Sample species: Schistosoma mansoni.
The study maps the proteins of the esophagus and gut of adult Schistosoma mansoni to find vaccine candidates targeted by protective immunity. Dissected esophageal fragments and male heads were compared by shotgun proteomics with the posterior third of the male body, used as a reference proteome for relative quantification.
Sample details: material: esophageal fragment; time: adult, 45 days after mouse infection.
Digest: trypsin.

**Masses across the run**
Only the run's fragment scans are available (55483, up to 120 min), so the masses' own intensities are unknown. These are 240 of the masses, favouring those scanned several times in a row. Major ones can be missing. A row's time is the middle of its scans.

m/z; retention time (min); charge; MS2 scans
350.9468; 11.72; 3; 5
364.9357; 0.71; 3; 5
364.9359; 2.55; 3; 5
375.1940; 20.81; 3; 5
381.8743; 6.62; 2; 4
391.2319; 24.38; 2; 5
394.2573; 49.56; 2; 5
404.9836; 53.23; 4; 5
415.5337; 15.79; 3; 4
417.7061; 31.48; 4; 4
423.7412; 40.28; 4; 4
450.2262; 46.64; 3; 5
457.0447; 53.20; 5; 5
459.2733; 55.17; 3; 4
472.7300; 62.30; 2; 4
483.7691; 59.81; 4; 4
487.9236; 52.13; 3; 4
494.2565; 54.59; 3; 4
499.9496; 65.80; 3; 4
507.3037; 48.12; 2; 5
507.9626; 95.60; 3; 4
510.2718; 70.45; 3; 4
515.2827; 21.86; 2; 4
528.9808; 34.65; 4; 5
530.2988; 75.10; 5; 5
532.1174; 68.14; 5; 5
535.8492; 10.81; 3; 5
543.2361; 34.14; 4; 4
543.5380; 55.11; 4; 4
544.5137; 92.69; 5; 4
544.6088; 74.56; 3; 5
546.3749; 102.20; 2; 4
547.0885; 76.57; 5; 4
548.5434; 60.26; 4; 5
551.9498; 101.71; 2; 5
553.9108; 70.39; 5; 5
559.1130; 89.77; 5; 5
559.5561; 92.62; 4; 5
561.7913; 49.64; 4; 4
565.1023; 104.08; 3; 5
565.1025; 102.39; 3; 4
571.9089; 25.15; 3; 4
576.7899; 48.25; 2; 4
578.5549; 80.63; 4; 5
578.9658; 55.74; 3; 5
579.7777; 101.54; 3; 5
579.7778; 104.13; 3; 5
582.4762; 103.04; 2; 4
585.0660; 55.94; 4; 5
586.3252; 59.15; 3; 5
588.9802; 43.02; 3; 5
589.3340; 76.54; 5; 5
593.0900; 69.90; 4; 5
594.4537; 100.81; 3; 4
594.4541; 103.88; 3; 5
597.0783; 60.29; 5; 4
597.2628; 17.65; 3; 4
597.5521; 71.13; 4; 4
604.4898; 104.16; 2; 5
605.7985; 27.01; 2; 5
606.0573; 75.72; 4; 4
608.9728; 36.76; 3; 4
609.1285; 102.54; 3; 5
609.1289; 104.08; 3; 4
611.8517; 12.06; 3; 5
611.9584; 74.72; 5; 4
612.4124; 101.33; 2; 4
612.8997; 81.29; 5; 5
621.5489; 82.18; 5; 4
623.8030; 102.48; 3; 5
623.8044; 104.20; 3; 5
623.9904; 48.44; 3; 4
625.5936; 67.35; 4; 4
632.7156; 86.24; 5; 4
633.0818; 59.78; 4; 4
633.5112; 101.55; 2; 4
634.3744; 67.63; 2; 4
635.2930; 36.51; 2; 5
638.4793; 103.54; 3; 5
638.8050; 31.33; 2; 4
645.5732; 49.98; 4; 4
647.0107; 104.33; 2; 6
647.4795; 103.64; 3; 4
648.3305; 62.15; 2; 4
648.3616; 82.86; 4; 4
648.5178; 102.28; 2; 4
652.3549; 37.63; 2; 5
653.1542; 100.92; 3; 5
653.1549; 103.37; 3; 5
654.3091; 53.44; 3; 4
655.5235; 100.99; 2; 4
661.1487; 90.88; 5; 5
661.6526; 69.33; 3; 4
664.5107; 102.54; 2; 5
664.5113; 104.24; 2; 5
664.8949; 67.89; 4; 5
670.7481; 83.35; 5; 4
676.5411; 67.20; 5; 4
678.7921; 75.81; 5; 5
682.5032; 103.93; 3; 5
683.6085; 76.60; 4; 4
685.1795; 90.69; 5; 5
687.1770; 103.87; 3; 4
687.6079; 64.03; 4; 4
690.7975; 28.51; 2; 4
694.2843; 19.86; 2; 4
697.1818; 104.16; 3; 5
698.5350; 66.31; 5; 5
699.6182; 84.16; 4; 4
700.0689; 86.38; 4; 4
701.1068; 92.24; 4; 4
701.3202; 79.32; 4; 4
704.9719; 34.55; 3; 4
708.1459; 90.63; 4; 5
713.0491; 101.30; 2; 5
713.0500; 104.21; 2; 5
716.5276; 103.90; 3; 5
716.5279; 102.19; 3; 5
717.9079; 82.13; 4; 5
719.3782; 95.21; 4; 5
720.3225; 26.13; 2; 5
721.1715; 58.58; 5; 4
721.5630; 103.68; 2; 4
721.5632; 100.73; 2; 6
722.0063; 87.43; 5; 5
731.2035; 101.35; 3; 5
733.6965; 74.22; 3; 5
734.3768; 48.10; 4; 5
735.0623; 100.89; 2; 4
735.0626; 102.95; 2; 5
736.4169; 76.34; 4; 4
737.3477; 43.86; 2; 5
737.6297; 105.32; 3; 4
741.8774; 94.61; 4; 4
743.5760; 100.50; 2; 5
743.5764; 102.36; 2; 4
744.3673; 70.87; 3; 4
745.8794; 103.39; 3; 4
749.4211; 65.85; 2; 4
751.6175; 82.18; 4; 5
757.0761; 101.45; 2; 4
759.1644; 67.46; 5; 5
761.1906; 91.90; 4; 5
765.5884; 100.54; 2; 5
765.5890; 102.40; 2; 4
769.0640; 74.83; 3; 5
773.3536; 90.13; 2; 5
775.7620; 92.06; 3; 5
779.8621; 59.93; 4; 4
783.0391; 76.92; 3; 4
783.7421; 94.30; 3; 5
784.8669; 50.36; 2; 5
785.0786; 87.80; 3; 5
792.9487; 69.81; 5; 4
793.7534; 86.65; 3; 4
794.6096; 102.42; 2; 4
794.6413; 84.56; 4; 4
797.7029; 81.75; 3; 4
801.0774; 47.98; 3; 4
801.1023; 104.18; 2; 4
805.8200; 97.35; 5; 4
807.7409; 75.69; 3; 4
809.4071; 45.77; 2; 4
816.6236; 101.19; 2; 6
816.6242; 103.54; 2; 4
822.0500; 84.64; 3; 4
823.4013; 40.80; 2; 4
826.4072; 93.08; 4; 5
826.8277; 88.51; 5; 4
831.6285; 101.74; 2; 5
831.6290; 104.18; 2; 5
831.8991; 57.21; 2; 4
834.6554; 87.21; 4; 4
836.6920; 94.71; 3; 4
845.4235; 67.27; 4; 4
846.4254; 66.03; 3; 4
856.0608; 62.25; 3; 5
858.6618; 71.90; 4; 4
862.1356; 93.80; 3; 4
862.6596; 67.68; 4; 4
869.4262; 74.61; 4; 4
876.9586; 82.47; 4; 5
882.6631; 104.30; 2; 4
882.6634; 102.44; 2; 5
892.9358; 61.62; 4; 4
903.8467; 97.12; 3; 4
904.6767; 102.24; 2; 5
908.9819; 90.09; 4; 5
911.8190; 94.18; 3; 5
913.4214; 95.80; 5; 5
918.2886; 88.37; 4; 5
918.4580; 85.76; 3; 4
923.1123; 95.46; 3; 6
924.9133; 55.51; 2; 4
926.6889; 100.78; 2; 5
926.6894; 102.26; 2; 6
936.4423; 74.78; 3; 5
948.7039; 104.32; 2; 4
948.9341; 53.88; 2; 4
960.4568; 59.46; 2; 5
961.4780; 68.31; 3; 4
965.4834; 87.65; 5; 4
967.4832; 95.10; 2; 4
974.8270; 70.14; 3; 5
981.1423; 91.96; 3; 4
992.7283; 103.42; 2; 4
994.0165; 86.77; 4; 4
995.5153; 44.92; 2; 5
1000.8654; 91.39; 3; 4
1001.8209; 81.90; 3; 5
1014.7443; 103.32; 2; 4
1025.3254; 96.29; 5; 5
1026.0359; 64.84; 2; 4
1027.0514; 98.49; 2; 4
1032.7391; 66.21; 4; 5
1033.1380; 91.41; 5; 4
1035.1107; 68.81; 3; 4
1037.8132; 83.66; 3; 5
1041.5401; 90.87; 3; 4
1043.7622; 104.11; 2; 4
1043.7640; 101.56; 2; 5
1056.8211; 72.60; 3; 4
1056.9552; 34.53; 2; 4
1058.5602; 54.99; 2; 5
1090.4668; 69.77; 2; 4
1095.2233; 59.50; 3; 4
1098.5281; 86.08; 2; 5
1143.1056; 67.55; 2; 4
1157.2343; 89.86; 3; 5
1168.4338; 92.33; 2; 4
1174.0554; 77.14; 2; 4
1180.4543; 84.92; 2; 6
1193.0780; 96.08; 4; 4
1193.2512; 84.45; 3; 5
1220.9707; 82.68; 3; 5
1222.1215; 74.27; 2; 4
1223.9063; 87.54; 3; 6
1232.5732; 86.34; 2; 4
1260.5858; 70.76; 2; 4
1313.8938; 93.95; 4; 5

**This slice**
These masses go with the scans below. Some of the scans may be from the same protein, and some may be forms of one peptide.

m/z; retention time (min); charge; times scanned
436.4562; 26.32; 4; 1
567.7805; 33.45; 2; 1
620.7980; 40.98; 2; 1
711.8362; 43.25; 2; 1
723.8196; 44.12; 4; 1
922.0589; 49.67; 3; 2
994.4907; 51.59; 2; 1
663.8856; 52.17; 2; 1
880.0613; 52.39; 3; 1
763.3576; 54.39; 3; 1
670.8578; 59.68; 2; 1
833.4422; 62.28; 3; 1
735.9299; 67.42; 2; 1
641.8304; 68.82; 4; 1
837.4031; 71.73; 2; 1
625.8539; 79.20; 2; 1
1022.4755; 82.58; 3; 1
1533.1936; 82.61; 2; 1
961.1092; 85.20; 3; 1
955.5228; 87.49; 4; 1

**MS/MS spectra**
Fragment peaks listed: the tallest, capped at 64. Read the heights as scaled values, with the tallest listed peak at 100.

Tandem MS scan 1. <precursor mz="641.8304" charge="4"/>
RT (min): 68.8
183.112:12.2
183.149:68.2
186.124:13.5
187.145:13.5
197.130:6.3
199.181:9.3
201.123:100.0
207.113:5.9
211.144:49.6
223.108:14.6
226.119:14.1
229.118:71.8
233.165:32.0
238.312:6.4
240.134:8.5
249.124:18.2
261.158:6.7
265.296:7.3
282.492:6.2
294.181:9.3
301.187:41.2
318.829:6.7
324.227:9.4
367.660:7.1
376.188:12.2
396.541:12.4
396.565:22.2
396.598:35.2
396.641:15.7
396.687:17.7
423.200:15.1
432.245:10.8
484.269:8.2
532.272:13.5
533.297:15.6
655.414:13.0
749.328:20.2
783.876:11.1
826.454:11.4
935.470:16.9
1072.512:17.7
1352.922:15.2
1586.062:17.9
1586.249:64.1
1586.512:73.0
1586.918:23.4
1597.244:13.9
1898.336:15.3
Proposed sequence: VEFLPILWHDELHSDTVTGLDK [90%]
Ion assignments:
a2 201.123
b2 229.118
int. LPI 324.227
b3 376.188
y4 432.245
y5 533.297
y14++ 783.876
y9 935.470
y10 1072.512

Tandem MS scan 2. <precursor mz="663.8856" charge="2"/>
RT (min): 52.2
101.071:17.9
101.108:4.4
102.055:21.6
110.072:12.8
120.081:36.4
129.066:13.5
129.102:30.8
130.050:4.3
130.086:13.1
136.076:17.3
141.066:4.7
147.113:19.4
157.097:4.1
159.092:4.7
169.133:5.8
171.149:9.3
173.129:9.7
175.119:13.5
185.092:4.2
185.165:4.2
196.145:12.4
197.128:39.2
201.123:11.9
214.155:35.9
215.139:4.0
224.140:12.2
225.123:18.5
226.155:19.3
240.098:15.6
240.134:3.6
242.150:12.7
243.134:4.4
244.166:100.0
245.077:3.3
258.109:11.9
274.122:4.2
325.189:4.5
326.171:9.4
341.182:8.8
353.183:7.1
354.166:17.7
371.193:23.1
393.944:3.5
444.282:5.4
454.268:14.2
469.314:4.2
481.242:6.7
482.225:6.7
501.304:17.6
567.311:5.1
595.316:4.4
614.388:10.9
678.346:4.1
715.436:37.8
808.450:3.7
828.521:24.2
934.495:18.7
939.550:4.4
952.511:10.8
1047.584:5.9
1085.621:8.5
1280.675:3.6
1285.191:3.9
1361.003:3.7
Proposed sequence: QLEQITLGSIPK [99%]
Ion assignments:
a1 101.071
imm. K 101.108
imm. E 102.055
y1-H2O 129.102
y1-NH3 130.086
y1 147.113
int. SI-CO 173.129
int. IT-H2O 197.128
int. SI 201.123
a2 214.155
int. IT 215.139
b2-H2O 224.140
b2-NH3 225.123
y2-H2O 226.155
int. EQ-H2O 240.098
b2 242.150
int. LE 243.134
y2 244.166
int. EQ 258.109
b3-H2O 353.183
b3-NH3 354.166
b3 371.193
y4 444.282
b4-H2O 481.242
b4-NH3 482.225
y5 501.304
y6 614.388
y7 715.436
b7-H2O 808.450
y8 828.521
y9-NH3 939.550
b9-H2O 952.511
y10 1085.621

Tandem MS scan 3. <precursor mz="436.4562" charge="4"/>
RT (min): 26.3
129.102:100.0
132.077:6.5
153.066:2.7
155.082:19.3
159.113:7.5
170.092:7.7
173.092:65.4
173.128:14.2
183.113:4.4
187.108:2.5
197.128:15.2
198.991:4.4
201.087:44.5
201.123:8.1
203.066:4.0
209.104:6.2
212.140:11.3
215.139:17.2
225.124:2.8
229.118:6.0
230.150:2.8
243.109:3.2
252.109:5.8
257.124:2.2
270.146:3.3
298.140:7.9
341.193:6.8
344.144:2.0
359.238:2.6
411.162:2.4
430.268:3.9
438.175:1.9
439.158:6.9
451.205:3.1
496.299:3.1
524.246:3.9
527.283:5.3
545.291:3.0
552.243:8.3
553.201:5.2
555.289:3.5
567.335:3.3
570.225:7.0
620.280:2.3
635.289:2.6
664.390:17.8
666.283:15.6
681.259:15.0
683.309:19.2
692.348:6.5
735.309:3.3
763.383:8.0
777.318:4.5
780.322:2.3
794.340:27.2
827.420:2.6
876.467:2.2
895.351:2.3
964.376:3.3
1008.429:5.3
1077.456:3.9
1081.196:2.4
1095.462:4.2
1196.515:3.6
Proposed sequence: no reliable match

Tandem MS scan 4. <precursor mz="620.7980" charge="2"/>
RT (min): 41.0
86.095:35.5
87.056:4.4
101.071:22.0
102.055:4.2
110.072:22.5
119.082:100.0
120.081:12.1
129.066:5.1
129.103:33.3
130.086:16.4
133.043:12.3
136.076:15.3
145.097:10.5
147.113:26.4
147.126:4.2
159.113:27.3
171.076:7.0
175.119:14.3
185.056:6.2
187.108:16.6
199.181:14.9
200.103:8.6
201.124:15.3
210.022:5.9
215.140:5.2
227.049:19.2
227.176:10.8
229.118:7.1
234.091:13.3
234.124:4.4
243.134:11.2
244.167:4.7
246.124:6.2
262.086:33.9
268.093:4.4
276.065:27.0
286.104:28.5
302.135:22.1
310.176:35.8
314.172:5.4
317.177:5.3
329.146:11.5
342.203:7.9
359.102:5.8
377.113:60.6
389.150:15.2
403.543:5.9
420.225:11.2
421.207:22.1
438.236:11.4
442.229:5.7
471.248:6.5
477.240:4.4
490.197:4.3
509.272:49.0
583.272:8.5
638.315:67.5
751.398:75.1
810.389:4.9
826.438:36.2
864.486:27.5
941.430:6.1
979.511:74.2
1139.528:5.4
Proposed sequence: TC[+57.0215]DLLEAQYK [99%]
Ion assignments:
imm. L/I 86.095
imm. Q 101.071
imm. E 102.055
y1-H2O 129.103
y1-NH3 130.086
imm. C(cam) 133.043
imm. Y 136.076
y1 147.113
int. LL-CO 199.181
int. AQ 200.103
int. DL-CO 201.124
int. LE-CO 215.140
int. LL 227.176
int. DL 229.118
a2 234.091
int. LE 243.134
b2 262.086
int. C[+57.0215]D 276.065
y2 310.176
int. LEA 314.172
int. EAQ 329.146
int. DLL 342.203
b3-H2O 359.102
b3 377.113
int. C[+57.0215]DL 389.150
y3-H2O 420.225
y3-NH3 421.207
y3 438.236
int. LEAQ 442.229
int. DLLE 471.248
b4 490.197
y4 509.272
y5 638.315
y6 751.398
y7 864.486
y8 979.511

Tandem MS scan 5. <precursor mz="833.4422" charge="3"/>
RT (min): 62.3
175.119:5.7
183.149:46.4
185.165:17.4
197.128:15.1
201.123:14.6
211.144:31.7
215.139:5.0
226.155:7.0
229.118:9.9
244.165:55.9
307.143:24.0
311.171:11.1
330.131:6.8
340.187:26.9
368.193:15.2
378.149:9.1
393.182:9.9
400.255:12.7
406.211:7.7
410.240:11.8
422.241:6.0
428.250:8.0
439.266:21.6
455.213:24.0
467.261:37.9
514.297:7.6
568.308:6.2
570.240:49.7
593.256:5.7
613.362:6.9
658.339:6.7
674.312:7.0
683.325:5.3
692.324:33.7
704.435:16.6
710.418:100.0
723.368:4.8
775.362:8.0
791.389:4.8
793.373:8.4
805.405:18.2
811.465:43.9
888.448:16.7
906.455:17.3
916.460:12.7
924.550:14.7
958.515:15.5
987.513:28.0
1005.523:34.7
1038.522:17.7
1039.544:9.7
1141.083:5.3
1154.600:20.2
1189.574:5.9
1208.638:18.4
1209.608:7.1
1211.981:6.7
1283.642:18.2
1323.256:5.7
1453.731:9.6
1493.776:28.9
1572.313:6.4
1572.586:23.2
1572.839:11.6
Proposed sequence: FSKDDVITVPLEDDLTPVNGVPK [99%]
Ion assignments:
int. PL-CO 183.149
int. VP 197.128
int. TV 201.123
int. PL 211.144
int. IT 215.139
y2-H2O 226.155
int. DL 229.118
y2 244.165
int. PVN 311.171
int. DDV 330.131
int. PLE 340.187
int. PVNG 368.193
y4 400.255
int. PLED 455.213
int. PVNGV 467.261
y5 514.297
int. PLEDD 570.240
b5 593.256
y6 613.362
b6-H2O 674.312
int. PLEDDL 683.325
b6 692.324
y7 710.418
b7 805.405
y8 811.465
b8-H2O 888.448
b8 906.455
y9 924.550
b9-H2O 987.513
b9 1005.523
y11 1154.600
y12 1283.642
y14 1493.776

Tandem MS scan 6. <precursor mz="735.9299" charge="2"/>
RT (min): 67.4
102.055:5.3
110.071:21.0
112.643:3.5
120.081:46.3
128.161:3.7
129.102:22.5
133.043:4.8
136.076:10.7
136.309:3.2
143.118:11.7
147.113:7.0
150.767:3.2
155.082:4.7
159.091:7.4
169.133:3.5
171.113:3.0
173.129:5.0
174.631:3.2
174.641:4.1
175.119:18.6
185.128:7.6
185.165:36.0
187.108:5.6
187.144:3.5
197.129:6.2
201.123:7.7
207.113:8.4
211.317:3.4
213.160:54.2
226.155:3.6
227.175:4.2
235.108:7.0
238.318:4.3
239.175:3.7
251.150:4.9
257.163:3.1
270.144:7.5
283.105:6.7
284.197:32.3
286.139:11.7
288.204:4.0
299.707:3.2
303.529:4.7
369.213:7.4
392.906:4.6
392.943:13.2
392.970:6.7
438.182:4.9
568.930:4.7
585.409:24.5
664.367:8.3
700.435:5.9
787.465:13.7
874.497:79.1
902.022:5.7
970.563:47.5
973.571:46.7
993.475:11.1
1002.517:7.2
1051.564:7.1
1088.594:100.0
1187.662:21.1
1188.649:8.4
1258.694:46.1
Proposed sequence: VLAVDVSSDLALIR [99%]
Ion assignments:
int. AV-CO 143.118
int. AV 171.113
y1 175.119
int. LA 185.128
a2 185.165
int. VS 187.108
b2 213.160
int. LI 227.175
b3 284.197
int. AVD 286.139
y2 288.204
y5 585.409
y6 700.435
y7 787.465
y8 874.497
y9 973.571
y10 1088.594
y11 1187.662
y12 1258.694

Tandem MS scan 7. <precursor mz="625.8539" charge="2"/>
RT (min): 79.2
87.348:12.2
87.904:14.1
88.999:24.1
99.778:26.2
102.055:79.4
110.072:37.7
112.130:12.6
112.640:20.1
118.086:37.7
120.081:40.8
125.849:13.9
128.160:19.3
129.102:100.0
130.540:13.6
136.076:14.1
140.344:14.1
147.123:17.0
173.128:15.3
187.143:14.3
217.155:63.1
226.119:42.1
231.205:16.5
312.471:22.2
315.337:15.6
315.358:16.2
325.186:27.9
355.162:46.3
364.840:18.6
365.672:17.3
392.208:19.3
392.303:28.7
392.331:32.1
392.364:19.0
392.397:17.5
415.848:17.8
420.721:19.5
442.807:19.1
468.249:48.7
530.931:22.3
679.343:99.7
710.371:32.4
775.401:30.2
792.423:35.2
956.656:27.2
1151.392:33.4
Proposed sequence: NPLPQELLEVV [99%]
Ion assignments:
imm. E 102.055
y1 118.086
y2 217.155
b3 325.186
int. PQE 355.162
int. LPQE 468.249
b6 679.343
int. PQELLE 710.371
b7-NH3 775.401
b7 792.423

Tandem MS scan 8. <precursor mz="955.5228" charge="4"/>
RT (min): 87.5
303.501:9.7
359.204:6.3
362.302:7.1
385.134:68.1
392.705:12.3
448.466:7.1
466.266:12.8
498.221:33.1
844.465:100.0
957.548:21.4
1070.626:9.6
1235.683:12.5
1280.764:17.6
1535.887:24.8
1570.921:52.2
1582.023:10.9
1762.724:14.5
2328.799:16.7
Proposed sequence: QSNSTISNPSLSGLALNLSQASIPTGPILLPQFISPR [60%]; or other [40%]
Ion assignments:
y3 359.204
int. PTGPI 466.266
y7 844.465
y8 957.548
y9 1070.626
y11 1280.764
y14 1535.887

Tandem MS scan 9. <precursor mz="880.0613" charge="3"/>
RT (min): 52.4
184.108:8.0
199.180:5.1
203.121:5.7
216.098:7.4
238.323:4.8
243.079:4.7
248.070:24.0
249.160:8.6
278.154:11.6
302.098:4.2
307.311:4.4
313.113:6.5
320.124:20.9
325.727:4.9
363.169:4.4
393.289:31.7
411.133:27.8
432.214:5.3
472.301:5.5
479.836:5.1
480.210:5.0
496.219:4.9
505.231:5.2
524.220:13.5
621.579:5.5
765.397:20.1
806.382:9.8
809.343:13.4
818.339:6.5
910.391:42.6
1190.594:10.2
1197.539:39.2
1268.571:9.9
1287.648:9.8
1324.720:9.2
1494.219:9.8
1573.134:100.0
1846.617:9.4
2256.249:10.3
Proposed sequence: SC[+57.0215]YLQSTSENSLASSITNNTSDMK [90%]
Ion assignments:
b2 248.070
y2 278.154
b3 411.133
y4 480.210
a4 496.219
b4 524.220
y7 809.343
y8 910.391
y11 1197.539
y12 1268.571

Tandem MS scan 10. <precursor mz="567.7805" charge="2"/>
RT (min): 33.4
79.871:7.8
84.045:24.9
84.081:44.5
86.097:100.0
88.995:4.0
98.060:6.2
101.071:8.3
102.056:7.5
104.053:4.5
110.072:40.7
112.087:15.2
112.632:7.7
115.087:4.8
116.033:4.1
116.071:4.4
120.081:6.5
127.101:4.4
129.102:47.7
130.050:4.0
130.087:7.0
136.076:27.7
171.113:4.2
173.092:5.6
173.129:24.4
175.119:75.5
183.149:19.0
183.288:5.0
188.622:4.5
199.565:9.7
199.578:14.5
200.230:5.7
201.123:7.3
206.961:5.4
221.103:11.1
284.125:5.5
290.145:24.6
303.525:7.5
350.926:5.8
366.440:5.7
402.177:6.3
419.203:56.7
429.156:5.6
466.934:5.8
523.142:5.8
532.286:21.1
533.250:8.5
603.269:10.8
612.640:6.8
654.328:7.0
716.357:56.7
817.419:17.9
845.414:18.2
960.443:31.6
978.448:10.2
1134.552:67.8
Proposed sequence: RFDLPSEDR [99%]
Ion assignments:
imm. E-H2O 84.045
imm. L/I 86.097
imm. E 102.056
imm. R-NH3 112.087
imm. F 120.081
y1 175.119
y2 290.145
b3-NH3 402.177
b3 419.203
b4 532.286
y5 603.269
y6 716.357
a7 817.419
b7 845.414
b8 960.443
y8 978.448
p 1134.552

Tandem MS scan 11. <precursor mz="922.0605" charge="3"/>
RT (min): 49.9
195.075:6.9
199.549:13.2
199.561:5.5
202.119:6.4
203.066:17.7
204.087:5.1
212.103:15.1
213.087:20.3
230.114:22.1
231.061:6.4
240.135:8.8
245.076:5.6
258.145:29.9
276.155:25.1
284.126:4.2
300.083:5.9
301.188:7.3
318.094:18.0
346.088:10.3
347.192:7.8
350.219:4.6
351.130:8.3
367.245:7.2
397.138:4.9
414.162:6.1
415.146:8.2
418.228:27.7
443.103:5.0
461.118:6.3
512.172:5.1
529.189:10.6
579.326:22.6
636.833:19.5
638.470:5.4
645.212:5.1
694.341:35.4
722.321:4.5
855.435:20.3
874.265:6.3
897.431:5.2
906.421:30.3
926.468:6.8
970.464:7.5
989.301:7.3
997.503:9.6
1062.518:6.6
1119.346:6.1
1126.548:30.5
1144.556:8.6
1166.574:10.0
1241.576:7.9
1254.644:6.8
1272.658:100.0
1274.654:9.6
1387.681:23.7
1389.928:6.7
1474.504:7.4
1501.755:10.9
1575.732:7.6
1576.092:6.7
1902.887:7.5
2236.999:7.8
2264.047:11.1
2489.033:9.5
Proposed sequence: QTSDDDDDDEQIDPIRPDFEAAEK [90%]
Ion assignments:
a2 202.119
int. SD 203.066
b2-H2O 212.103
b2-NH3 213.087
b2 230.114
int. DD 231.061
int. DE 245.076
y2-H2O 258.145
y2 276.155
int. SDD-H2O 300.083
int. SDD 318.094
int. DDD 346.088
y3 347.192
int. PIR 367.245
b4-H2O 414.162
b4-NH3 415.146
y4 418.228
int. DDDD 461.118
b5-H2O 529.189
int. PIRPD 579.326
y11++ 636.833
y6 694.341
b8-H2O 874.265
y8 906.421
b9-H2O 989.301
y9 1062.518
y11-H2O 1254.644
y11 1272.658
y12 1387.681
b13-H2O 1474.504
b22 2489.033

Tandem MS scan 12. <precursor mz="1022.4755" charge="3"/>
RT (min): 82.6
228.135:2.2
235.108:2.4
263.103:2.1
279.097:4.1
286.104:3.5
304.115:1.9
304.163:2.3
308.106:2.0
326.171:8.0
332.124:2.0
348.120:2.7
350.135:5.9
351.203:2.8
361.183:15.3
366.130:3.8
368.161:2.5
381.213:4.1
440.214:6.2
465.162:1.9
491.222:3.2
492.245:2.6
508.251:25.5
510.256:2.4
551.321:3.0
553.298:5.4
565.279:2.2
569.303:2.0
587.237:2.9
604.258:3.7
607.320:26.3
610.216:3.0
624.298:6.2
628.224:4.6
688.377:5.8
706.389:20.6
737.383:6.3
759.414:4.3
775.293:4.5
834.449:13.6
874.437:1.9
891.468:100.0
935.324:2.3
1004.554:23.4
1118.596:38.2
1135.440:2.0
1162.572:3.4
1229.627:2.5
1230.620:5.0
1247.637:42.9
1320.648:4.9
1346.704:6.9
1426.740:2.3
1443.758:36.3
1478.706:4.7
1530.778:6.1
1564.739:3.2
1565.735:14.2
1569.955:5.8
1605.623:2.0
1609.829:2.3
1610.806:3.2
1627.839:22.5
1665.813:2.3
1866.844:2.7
Proposed sequence: YDSFDFC[+57.0215]SLSSEPSPVENLGQVVFGER [90%]
Ion assignments:
int. NL 228.135
int. SF 235.108
int. FD 263.103
b2 279.097
int. SSE-H2O 286.104
int. SSE 304.115
y2 304.163
int. FC[+57.0215] 308.106
int. PVE 326.171
int. DSF-H2O 332.124
b3-H2O 348.120
int. DSF 350.135
y3 361.183
b3 366.130
int. PSPV 381.213
int. PVEN 440.214
int. DSFD 465.162
y4-NH3 491.222
y4 508.251
int. PSPVE 510.256
int. PVENL 553.298
y5 607.320
b5-H2O 610.216
int. PSPVEN 624.298
b5 628.224
y6-H2O 688.377
y6 706.389
b6 775.293
y7 834.449
y8-NH3 874.437
y8 891.468
b7 935.324
y9 1004.554
y10 1118.596
b9 1135.440
y11-H2O 1229.627
y11-NH3 1230.620
y11 1247.637
y12 1346.704
y13-NH3 1426.740
y13 1443.758
y14 1530.778
y15-H2O 1609.829
y15-NH3 1610.806
y15 1627.839

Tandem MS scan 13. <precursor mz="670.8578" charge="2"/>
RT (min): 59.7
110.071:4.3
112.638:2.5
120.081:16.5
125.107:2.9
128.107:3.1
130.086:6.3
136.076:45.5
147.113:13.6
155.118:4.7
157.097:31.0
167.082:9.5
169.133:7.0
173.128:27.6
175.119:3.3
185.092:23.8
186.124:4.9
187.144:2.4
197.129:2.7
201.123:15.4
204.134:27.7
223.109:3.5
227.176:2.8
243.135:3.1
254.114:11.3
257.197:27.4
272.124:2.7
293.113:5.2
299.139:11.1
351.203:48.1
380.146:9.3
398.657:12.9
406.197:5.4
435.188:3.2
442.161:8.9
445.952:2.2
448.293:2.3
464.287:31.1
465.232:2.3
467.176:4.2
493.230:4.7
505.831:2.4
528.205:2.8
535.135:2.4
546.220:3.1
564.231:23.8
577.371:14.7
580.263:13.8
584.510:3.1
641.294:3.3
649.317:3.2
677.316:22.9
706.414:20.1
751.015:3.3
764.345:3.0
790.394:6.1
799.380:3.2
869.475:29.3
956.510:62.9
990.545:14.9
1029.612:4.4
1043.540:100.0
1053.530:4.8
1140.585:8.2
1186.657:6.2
Proposed sequence: LSPSSYEIIFGK [99%]
Ion assignments:
imm. F 120.081
y1-NH3 130.086
imm. Y 136.076
y1 147.113
int. SP-CO 157.097
int. SP-H2O 167.082
a2 173.128
int. SP 185.092
y2-H2O 186.124
b2 201.123
y2 204.134
int. II 227.176
int. EI 243.135
int. SPS-H2O 254.114
int. SPS 272.124
int. YE 293.113
y3 351.203
int. SYE 380.146
int. YEI 406.197
int. PSSY 435.188
y4 464.287
int. SSYE 467.176
int. SYEI 493.230
int. PSSYE 564.231
y5 577.371
int. PSSYEI 677.316
y6 706.414
b7 764.345
y7 869.475
y8 956.510
y9 1043.540
y10 1140.585

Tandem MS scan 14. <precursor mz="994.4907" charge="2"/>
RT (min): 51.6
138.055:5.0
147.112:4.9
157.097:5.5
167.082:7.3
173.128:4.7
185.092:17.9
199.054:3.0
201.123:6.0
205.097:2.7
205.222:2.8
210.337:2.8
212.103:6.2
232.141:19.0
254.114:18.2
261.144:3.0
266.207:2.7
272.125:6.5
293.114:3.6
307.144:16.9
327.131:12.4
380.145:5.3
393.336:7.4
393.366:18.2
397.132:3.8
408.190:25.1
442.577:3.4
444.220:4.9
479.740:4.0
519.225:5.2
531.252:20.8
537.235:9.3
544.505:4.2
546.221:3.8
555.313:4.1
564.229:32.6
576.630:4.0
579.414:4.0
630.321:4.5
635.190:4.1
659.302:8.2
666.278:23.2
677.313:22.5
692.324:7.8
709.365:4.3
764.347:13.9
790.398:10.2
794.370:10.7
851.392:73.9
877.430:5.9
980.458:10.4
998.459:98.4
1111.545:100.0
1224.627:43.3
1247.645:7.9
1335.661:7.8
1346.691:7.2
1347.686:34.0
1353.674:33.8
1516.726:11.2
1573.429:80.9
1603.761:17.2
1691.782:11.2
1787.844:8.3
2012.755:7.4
Relative to scan 13, this peptide measures about 647.27 Da heavier. Recurring here: scan 13's b2, b7 and y1. Shifted by that mass: that scan's y2 to 851.392 (y7 here), y3 to 998.459 (y8 here), y4 to 1111.545 (y9 here), y5 to 1224.627 (y10 here), y6 to 1353.674 (y11 here).
Proposed sequence: LSPSSYEIIFGKEETC[+57.0215]K [99%]
Ion assignments:
y1 147.112
int. SP-CO 157.097
int. SP-H2O 167.082
a2 173.128
int. SP 185.092
b2 201.123
int. FG 205.097
int. SPS-H2O 254.114
int. SPS 272.125
int. YE 293.114
y2 307.144
int. SYE 380.145
y3 408.190
y4-H2O 519.225
y4 537.235
int. PSSYE 564.229
y5 666.278
int. PSSYEI 677.313
b7 764.347
y6 794.370
y7 851.392
b8 877.430
y8-H2O 980.458
y8 998.459
y9 1111.545
y10 1224.627
y11-H2O 1335.661
y11 1353.674
y12 1516.726
y13 1603.761
y15 1787.844

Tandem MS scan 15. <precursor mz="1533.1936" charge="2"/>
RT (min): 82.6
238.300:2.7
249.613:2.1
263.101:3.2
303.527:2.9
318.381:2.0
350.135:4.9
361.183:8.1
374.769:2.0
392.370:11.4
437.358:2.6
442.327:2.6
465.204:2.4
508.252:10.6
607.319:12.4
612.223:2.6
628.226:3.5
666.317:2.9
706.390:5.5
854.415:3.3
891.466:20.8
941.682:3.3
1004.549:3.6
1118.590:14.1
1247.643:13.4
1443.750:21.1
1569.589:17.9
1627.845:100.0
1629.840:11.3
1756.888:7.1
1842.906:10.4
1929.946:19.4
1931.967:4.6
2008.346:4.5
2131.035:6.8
Same neutral mass as scan 12, in a different charge state and at about the same time. Shared peaks include scan 12's y5, y6, y8, y9, y10, y11, y13 and y15.
Proposed sequence: YDSFDFC[+57.0215]SLSSEPSPVENLGQVVFGER [99%]
Ion assignments:
int. FD 263.101
int. DSF 350.135
y3 361.183
y4 508.252
y5 607.319
b5 628.226
y6 706.390
y8 891.466
y9 1004.549
y10 1118.590
y11 1247.643
y13 1443.750
y15 1627.845
y16 1756.888

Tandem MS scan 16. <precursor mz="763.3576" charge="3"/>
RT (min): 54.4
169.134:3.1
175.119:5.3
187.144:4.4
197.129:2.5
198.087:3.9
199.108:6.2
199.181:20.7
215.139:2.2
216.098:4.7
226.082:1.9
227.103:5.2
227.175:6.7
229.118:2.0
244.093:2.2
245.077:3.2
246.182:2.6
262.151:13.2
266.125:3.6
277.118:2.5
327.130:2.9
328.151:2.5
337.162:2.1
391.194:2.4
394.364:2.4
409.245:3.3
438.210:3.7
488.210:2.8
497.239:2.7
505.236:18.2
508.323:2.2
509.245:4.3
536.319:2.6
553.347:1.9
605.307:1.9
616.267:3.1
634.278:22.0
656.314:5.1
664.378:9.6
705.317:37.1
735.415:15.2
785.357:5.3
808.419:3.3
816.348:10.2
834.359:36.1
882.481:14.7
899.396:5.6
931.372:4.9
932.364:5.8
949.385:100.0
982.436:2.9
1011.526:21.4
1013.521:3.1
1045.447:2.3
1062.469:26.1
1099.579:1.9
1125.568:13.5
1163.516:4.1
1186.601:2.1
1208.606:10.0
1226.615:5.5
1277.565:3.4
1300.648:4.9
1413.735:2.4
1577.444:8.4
Proposed sequence: LITAHQAFENTLDEAENESR [90%]
Ion assignments:
y1 175.119
int. IT-CO 187.144
int. NT-H2O 198.087
a2 199.181
int. IT 215.139
int. NT 216.098
int. EN-H2O 226.082
b2 227.175
int. LD 229.118
int. EN 244.093
int. DE 245.077
y2 262.151
int. HQ 266.125
int. FE 277.118
int. AHQ 337.162
y3 391.194
int. TAHQ 438.210
y4-NH3 488.210
y4 505.236
a5 508.323
b5 536.319
y5-H2O 616.267
y5 634.278
b6 664.378
y6 705.317
b7 735.415
y7-H2O 816.348
y7 834.359
b8 882.481
y8-H2O 931.372
y8-NH3 932.364
y8 949.385
b9 1011.526
y9-NH3 1045.447
y9 1062.469
b10 1125.568
y10 1163.516
b11-H2O 1208.606
b11 1226.615
y11 1277.565
Likely also present: VPETFETALNSYKENGVYVK (3+), giving b2 197.129, y2 246.182, y3 409.245, y7 808.419, y9 1099.579, y11 1300.648, y12 1413.735

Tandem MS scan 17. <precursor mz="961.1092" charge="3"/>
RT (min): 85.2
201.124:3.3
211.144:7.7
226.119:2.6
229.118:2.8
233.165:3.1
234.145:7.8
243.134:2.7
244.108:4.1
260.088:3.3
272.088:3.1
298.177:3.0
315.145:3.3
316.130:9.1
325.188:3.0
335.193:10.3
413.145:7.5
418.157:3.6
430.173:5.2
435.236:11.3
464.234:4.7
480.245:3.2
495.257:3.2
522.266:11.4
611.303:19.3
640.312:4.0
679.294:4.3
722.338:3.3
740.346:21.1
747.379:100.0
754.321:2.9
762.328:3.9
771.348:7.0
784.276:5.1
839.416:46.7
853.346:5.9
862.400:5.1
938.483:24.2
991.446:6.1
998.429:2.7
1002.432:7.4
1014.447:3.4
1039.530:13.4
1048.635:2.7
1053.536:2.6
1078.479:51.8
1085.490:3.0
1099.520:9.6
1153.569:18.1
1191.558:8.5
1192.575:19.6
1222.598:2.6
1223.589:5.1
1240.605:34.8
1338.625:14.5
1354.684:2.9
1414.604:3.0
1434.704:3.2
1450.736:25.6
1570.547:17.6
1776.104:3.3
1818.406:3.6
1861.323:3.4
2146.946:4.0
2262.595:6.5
Proposed sequence: WENPLMGWASSGDPLSNTVVEFETSK [90%]
Ion assignments:
int. PL 211.144
int. VE 229.118
y2 234.145
int. GW 244.108
int. SGD 260.088
int. PLS 298.177
int. GWA 315.145
b2 316.130
int. NPL 325.188
y3 335.193
b3-NH3 413.145
b3 430.173
y4 464.234
y5 611.303
b5 640.312
y6-H2O 722.338
y6 740.346
b6-NH3 754.321
b6 771.348
y7 839.416
y8 938.483
b8 1014.447
y9 1039.530
b9 1085.490
y10 1153.569
y11-H2O 1222.598
y11-NH3 1223.589
y11 1240.605
y13 1450.736
Likely also present: ISSDEFLTAWNDYFLSEDPQSPYR (3+), giving b2 201.124, y3 435.236, y4 522.266, b6 679.294, y6 747.379, y7 862.400, y8 991.446, y9 1078.479, y10 1191.558, y11 1338.625

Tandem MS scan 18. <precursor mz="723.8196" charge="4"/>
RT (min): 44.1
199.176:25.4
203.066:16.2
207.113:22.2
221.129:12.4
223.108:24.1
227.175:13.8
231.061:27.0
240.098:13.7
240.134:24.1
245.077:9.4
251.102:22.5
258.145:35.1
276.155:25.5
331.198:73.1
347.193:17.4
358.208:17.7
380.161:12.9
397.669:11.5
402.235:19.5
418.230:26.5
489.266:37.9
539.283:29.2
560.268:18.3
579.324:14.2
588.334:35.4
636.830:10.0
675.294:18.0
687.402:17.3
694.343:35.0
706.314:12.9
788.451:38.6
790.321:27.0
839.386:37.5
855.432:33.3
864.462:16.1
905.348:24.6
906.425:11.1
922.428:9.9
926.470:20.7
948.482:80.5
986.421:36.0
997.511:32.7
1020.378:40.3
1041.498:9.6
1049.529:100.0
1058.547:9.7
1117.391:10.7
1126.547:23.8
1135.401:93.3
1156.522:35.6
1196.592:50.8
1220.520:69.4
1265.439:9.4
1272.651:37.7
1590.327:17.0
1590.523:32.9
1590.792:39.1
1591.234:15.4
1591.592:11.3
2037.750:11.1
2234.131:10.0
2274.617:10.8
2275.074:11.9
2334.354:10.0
Relative to scan 11, the neutral mass is about 128.09 Da heavier. The peaks in common include scan 11's y2, y3, y4, y6, y8, y11 and y11++. Shifted by that mass: that scan's b2 to 358.208 (b3 here).
Proposed sequence: KQTSDDDDDDEQIDPIRPDFEAAEK [99%]
Ion assignments:
b2-NH3 240.134
y2-H2O 258.145
y2 276.155
y3 347.193
b3 358.208
y4 418.230
b5 560.268
int. PIRPD 579.324
y11++ 636.830
b6 675.294
y6 694.343
b7 790.321
b8 905.348
y8 906.425
b9 1020.378
b10-H2O 1117.391
b10 1135.401
y11 1272.651
Likely also present: YSFTC[+57.0215]TVVSAPSK (2+), giving b2 251.102, y3 331.198, y4 402.235, y5 489.266, y6 588.334, y7 687.402, y8 788.451, y9 948.482, y10 1049.529, y11 1196.592

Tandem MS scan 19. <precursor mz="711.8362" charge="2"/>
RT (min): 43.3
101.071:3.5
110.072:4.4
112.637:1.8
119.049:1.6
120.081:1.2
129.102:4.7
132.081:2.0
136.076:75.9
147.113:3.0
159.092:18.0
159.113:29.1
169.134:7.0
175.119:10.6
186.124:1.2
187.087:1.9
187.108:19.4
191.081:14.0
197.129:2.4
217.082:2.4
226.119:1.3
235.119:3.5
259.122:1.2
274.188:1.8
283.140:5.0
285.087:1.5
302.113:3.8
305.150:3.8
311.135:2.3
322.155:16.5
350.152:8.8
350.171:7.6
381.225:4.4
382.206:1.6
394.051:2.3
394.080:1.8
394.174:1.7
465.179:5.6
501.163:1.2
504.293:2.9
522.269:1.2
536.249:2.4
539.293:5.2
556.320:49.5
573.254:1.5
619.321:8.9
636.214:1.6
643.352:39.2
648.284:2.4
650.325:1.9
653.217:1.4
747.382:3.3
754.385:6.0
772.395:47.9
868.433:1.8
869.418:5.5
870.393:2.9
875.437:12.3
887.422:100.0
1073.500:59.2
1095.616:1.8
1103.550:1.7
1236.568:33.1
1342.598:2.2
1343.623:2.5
Proposed sequence: SVYWDESPGQVR [99%]
Ion assignments:
imm. Q 101.071
imm. Y 136.076
imm. W 159.092
a2 159.113
y1 175.119
b2 187.108
int. ES 217.082
y2 274.188
int. PGQ 283.140
int. WD 302.113
int. YW-CO 322.155
int. YW 350.152
b3 350.171
int. PGQV 382.206
int. YWD 465.179
b4 536.249
y5-NH3 539.293
y5 556.320
y6 643.352
y7-H2O 754.385
y7 772.395
y8-H2O 869.418
y8-NH3 870.393
y8 887.422
y9 1073.500
y10 1236.568

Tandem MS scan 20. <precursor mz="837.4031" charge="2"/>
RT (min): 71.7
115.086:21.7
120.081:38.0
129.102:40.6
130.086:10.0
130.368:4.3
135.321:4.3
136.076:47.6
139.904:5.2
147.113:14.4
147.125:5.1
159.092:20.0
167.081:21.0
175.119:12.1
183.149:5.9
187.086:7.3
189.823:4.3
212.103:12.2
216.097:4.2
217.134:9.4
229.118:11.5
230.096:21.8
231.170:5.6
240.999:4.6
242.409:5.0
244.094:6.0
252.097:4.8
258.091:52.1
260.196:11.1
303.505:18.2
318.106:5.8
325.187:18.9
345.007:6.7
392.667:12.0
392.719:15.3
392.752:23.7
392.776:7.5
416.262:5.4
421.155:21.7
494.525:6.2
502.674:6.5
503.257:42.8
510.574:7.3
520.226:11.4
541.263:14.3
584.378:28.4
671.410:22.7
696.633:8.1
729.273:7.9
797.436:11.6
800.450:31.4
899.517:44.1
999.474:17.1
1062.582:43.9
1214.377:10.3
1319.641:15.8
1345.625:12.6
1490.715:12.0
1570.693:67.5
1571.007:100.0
Proposed sequence: [-17.0265]-QGWPC[+57.0215]YVESPNILK [99%]
Ion assignments:
y1-H2O 129.102
y1-NH3 130.086
imm. Y 136.076
y1 147.113
imm. W 159.092
y2 260.196
int. PNI 325.187
int. PC[+57.0215]Y 421.155
int. PC[+57.0215]YV 520.226
y5 584.378
y6 671.410
y7 800.450
y8 899.517
y9 1062.582

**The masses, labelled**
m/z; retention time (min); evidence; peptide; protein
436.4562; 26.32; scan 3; unknown; -
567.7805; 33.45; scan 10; RFDLPSEDR; DDHD domain-containing protein (A0A5K4FFE9)
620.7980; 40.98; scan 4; TC[+57.0215]DLLEAQYK; DDHD domain-containing protein (A0A5K4FFE9)
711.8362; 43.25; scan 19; SVYWDESPGQVR; DDHD domain-containing protein (A0A5K4FFE9)
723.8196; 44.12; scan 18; KQTSDDDDDDEQIDPIRPDFEAAEK; Phosphatidate cytidylyltransferase (G4VKI9)
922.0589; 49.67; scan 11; QTSDDDDDDEQIDPIRPDFEAAEK; Phosphatidate cytidylyltransferase (G4VKI9)
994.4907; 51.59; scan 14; LSPSSYEIIFGKEETC[+57.0215]K; Transmembrane 9 superfamily member (A0A3Q0KRR9)
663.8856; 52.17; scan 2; QLEQITLGSIPK; DDHD domain-containing protein (A0A5K4FFE9)
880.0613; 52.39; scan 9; SC[+57.0215]YLQSTSENSLASSITNNTSDMK; DDHD domain-containing protein (A0A5K4FFE9)
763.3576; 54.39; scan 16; LITAHQAFENTLDEAENESR; Putative alpha-actinin (G4VBW4)
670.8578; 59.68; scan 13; LSPSSYEIIFGK; Transmembrane 9 superfamily member (A0A3Q0KRR9)
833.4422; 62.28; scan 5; FSKDDVITVPLEDDLTPVNGVPK; NADH dehydrogenase [ubiquinone] iron-sulfur protein 4, mitochondrial (A0A3Q0KCV2)
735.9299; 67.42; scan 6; VLAVDVSSDLALIR; Subfamily S1B unassigned peptidase (S01 family) (A0A3Q0KVE9)
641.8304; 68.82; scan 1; VEFLPILWHDELHSDTVTGLDK; DDHD domain-containing protein (A0A5K4FFE9)
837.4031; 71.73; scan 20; [-17.0265]-QGWPC[+57.0215]YVESPNILK; NADH dehydrogenase [ubiquinone] iron-sulfur protein 4, mitochondrial (A0A3Q0KCV2)
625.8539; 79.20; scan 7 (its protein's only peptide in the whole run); NPLPQELLEVV; 4F5 domain-containing protein (G4VKG8) (rests on one peptide)
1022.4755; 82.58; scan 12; YDSFDFC[+57.0215]SLSSEPSPVENLGQVVFGER; Transmembrane 9 superfamily member (A0A3Q0KRR9)
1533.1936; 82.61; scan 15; YDSFDFC[+57.0215]SLSSEPSPVENLGQVVFGER; Transmembrane 9 superfamily member (A0A3Q0KRR9)
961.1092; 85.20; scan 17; WENPLMGWASSGDPLSNTVVEFETSK; NADH dehydrogenase [ubiquinone] iron-sulfur protein 4, mitochondrial (A0A3Q0KCV2)
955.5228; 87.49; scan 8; QSNSTISNPSLSGLALNLSQASIPTGPILLPQFISPR (uncertain); DDHD domain-containing protein (A0A5K4FFE9), if the peptide is right

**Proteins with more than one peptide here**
- Scans 1, 2, 4, 9, 10 and 19: 6 peptides of DDHD domain-containing protein (A0A5K4FFE9). These scans cover residues 234-257, 285-296, 317-326, 337-345 and 480-513 of its 1382 residues. Scan 8 may belong here too.
- Scans 5, 17 and 20: 3 peptides of NADH dehydrogenase [ubiquinone] iron-sulfur protein 4, mitochondrial (A0A3Q0KCV2). These scans cover residues 38-60, 98-123 and 132-145 of its 166 residues.
- Scans 11 and 18: 2 peptides of Phosphatidate cytidylyltransferase (G4VKI9). These scans cover residues 44-68 of its 506 residues.
- Scans 12, 13, 14 and 15: 3 peptides of Transmembrane 9 superfamily member (A0A3Q0KRR9). These scans cover residues 65-108 of its 651 residues.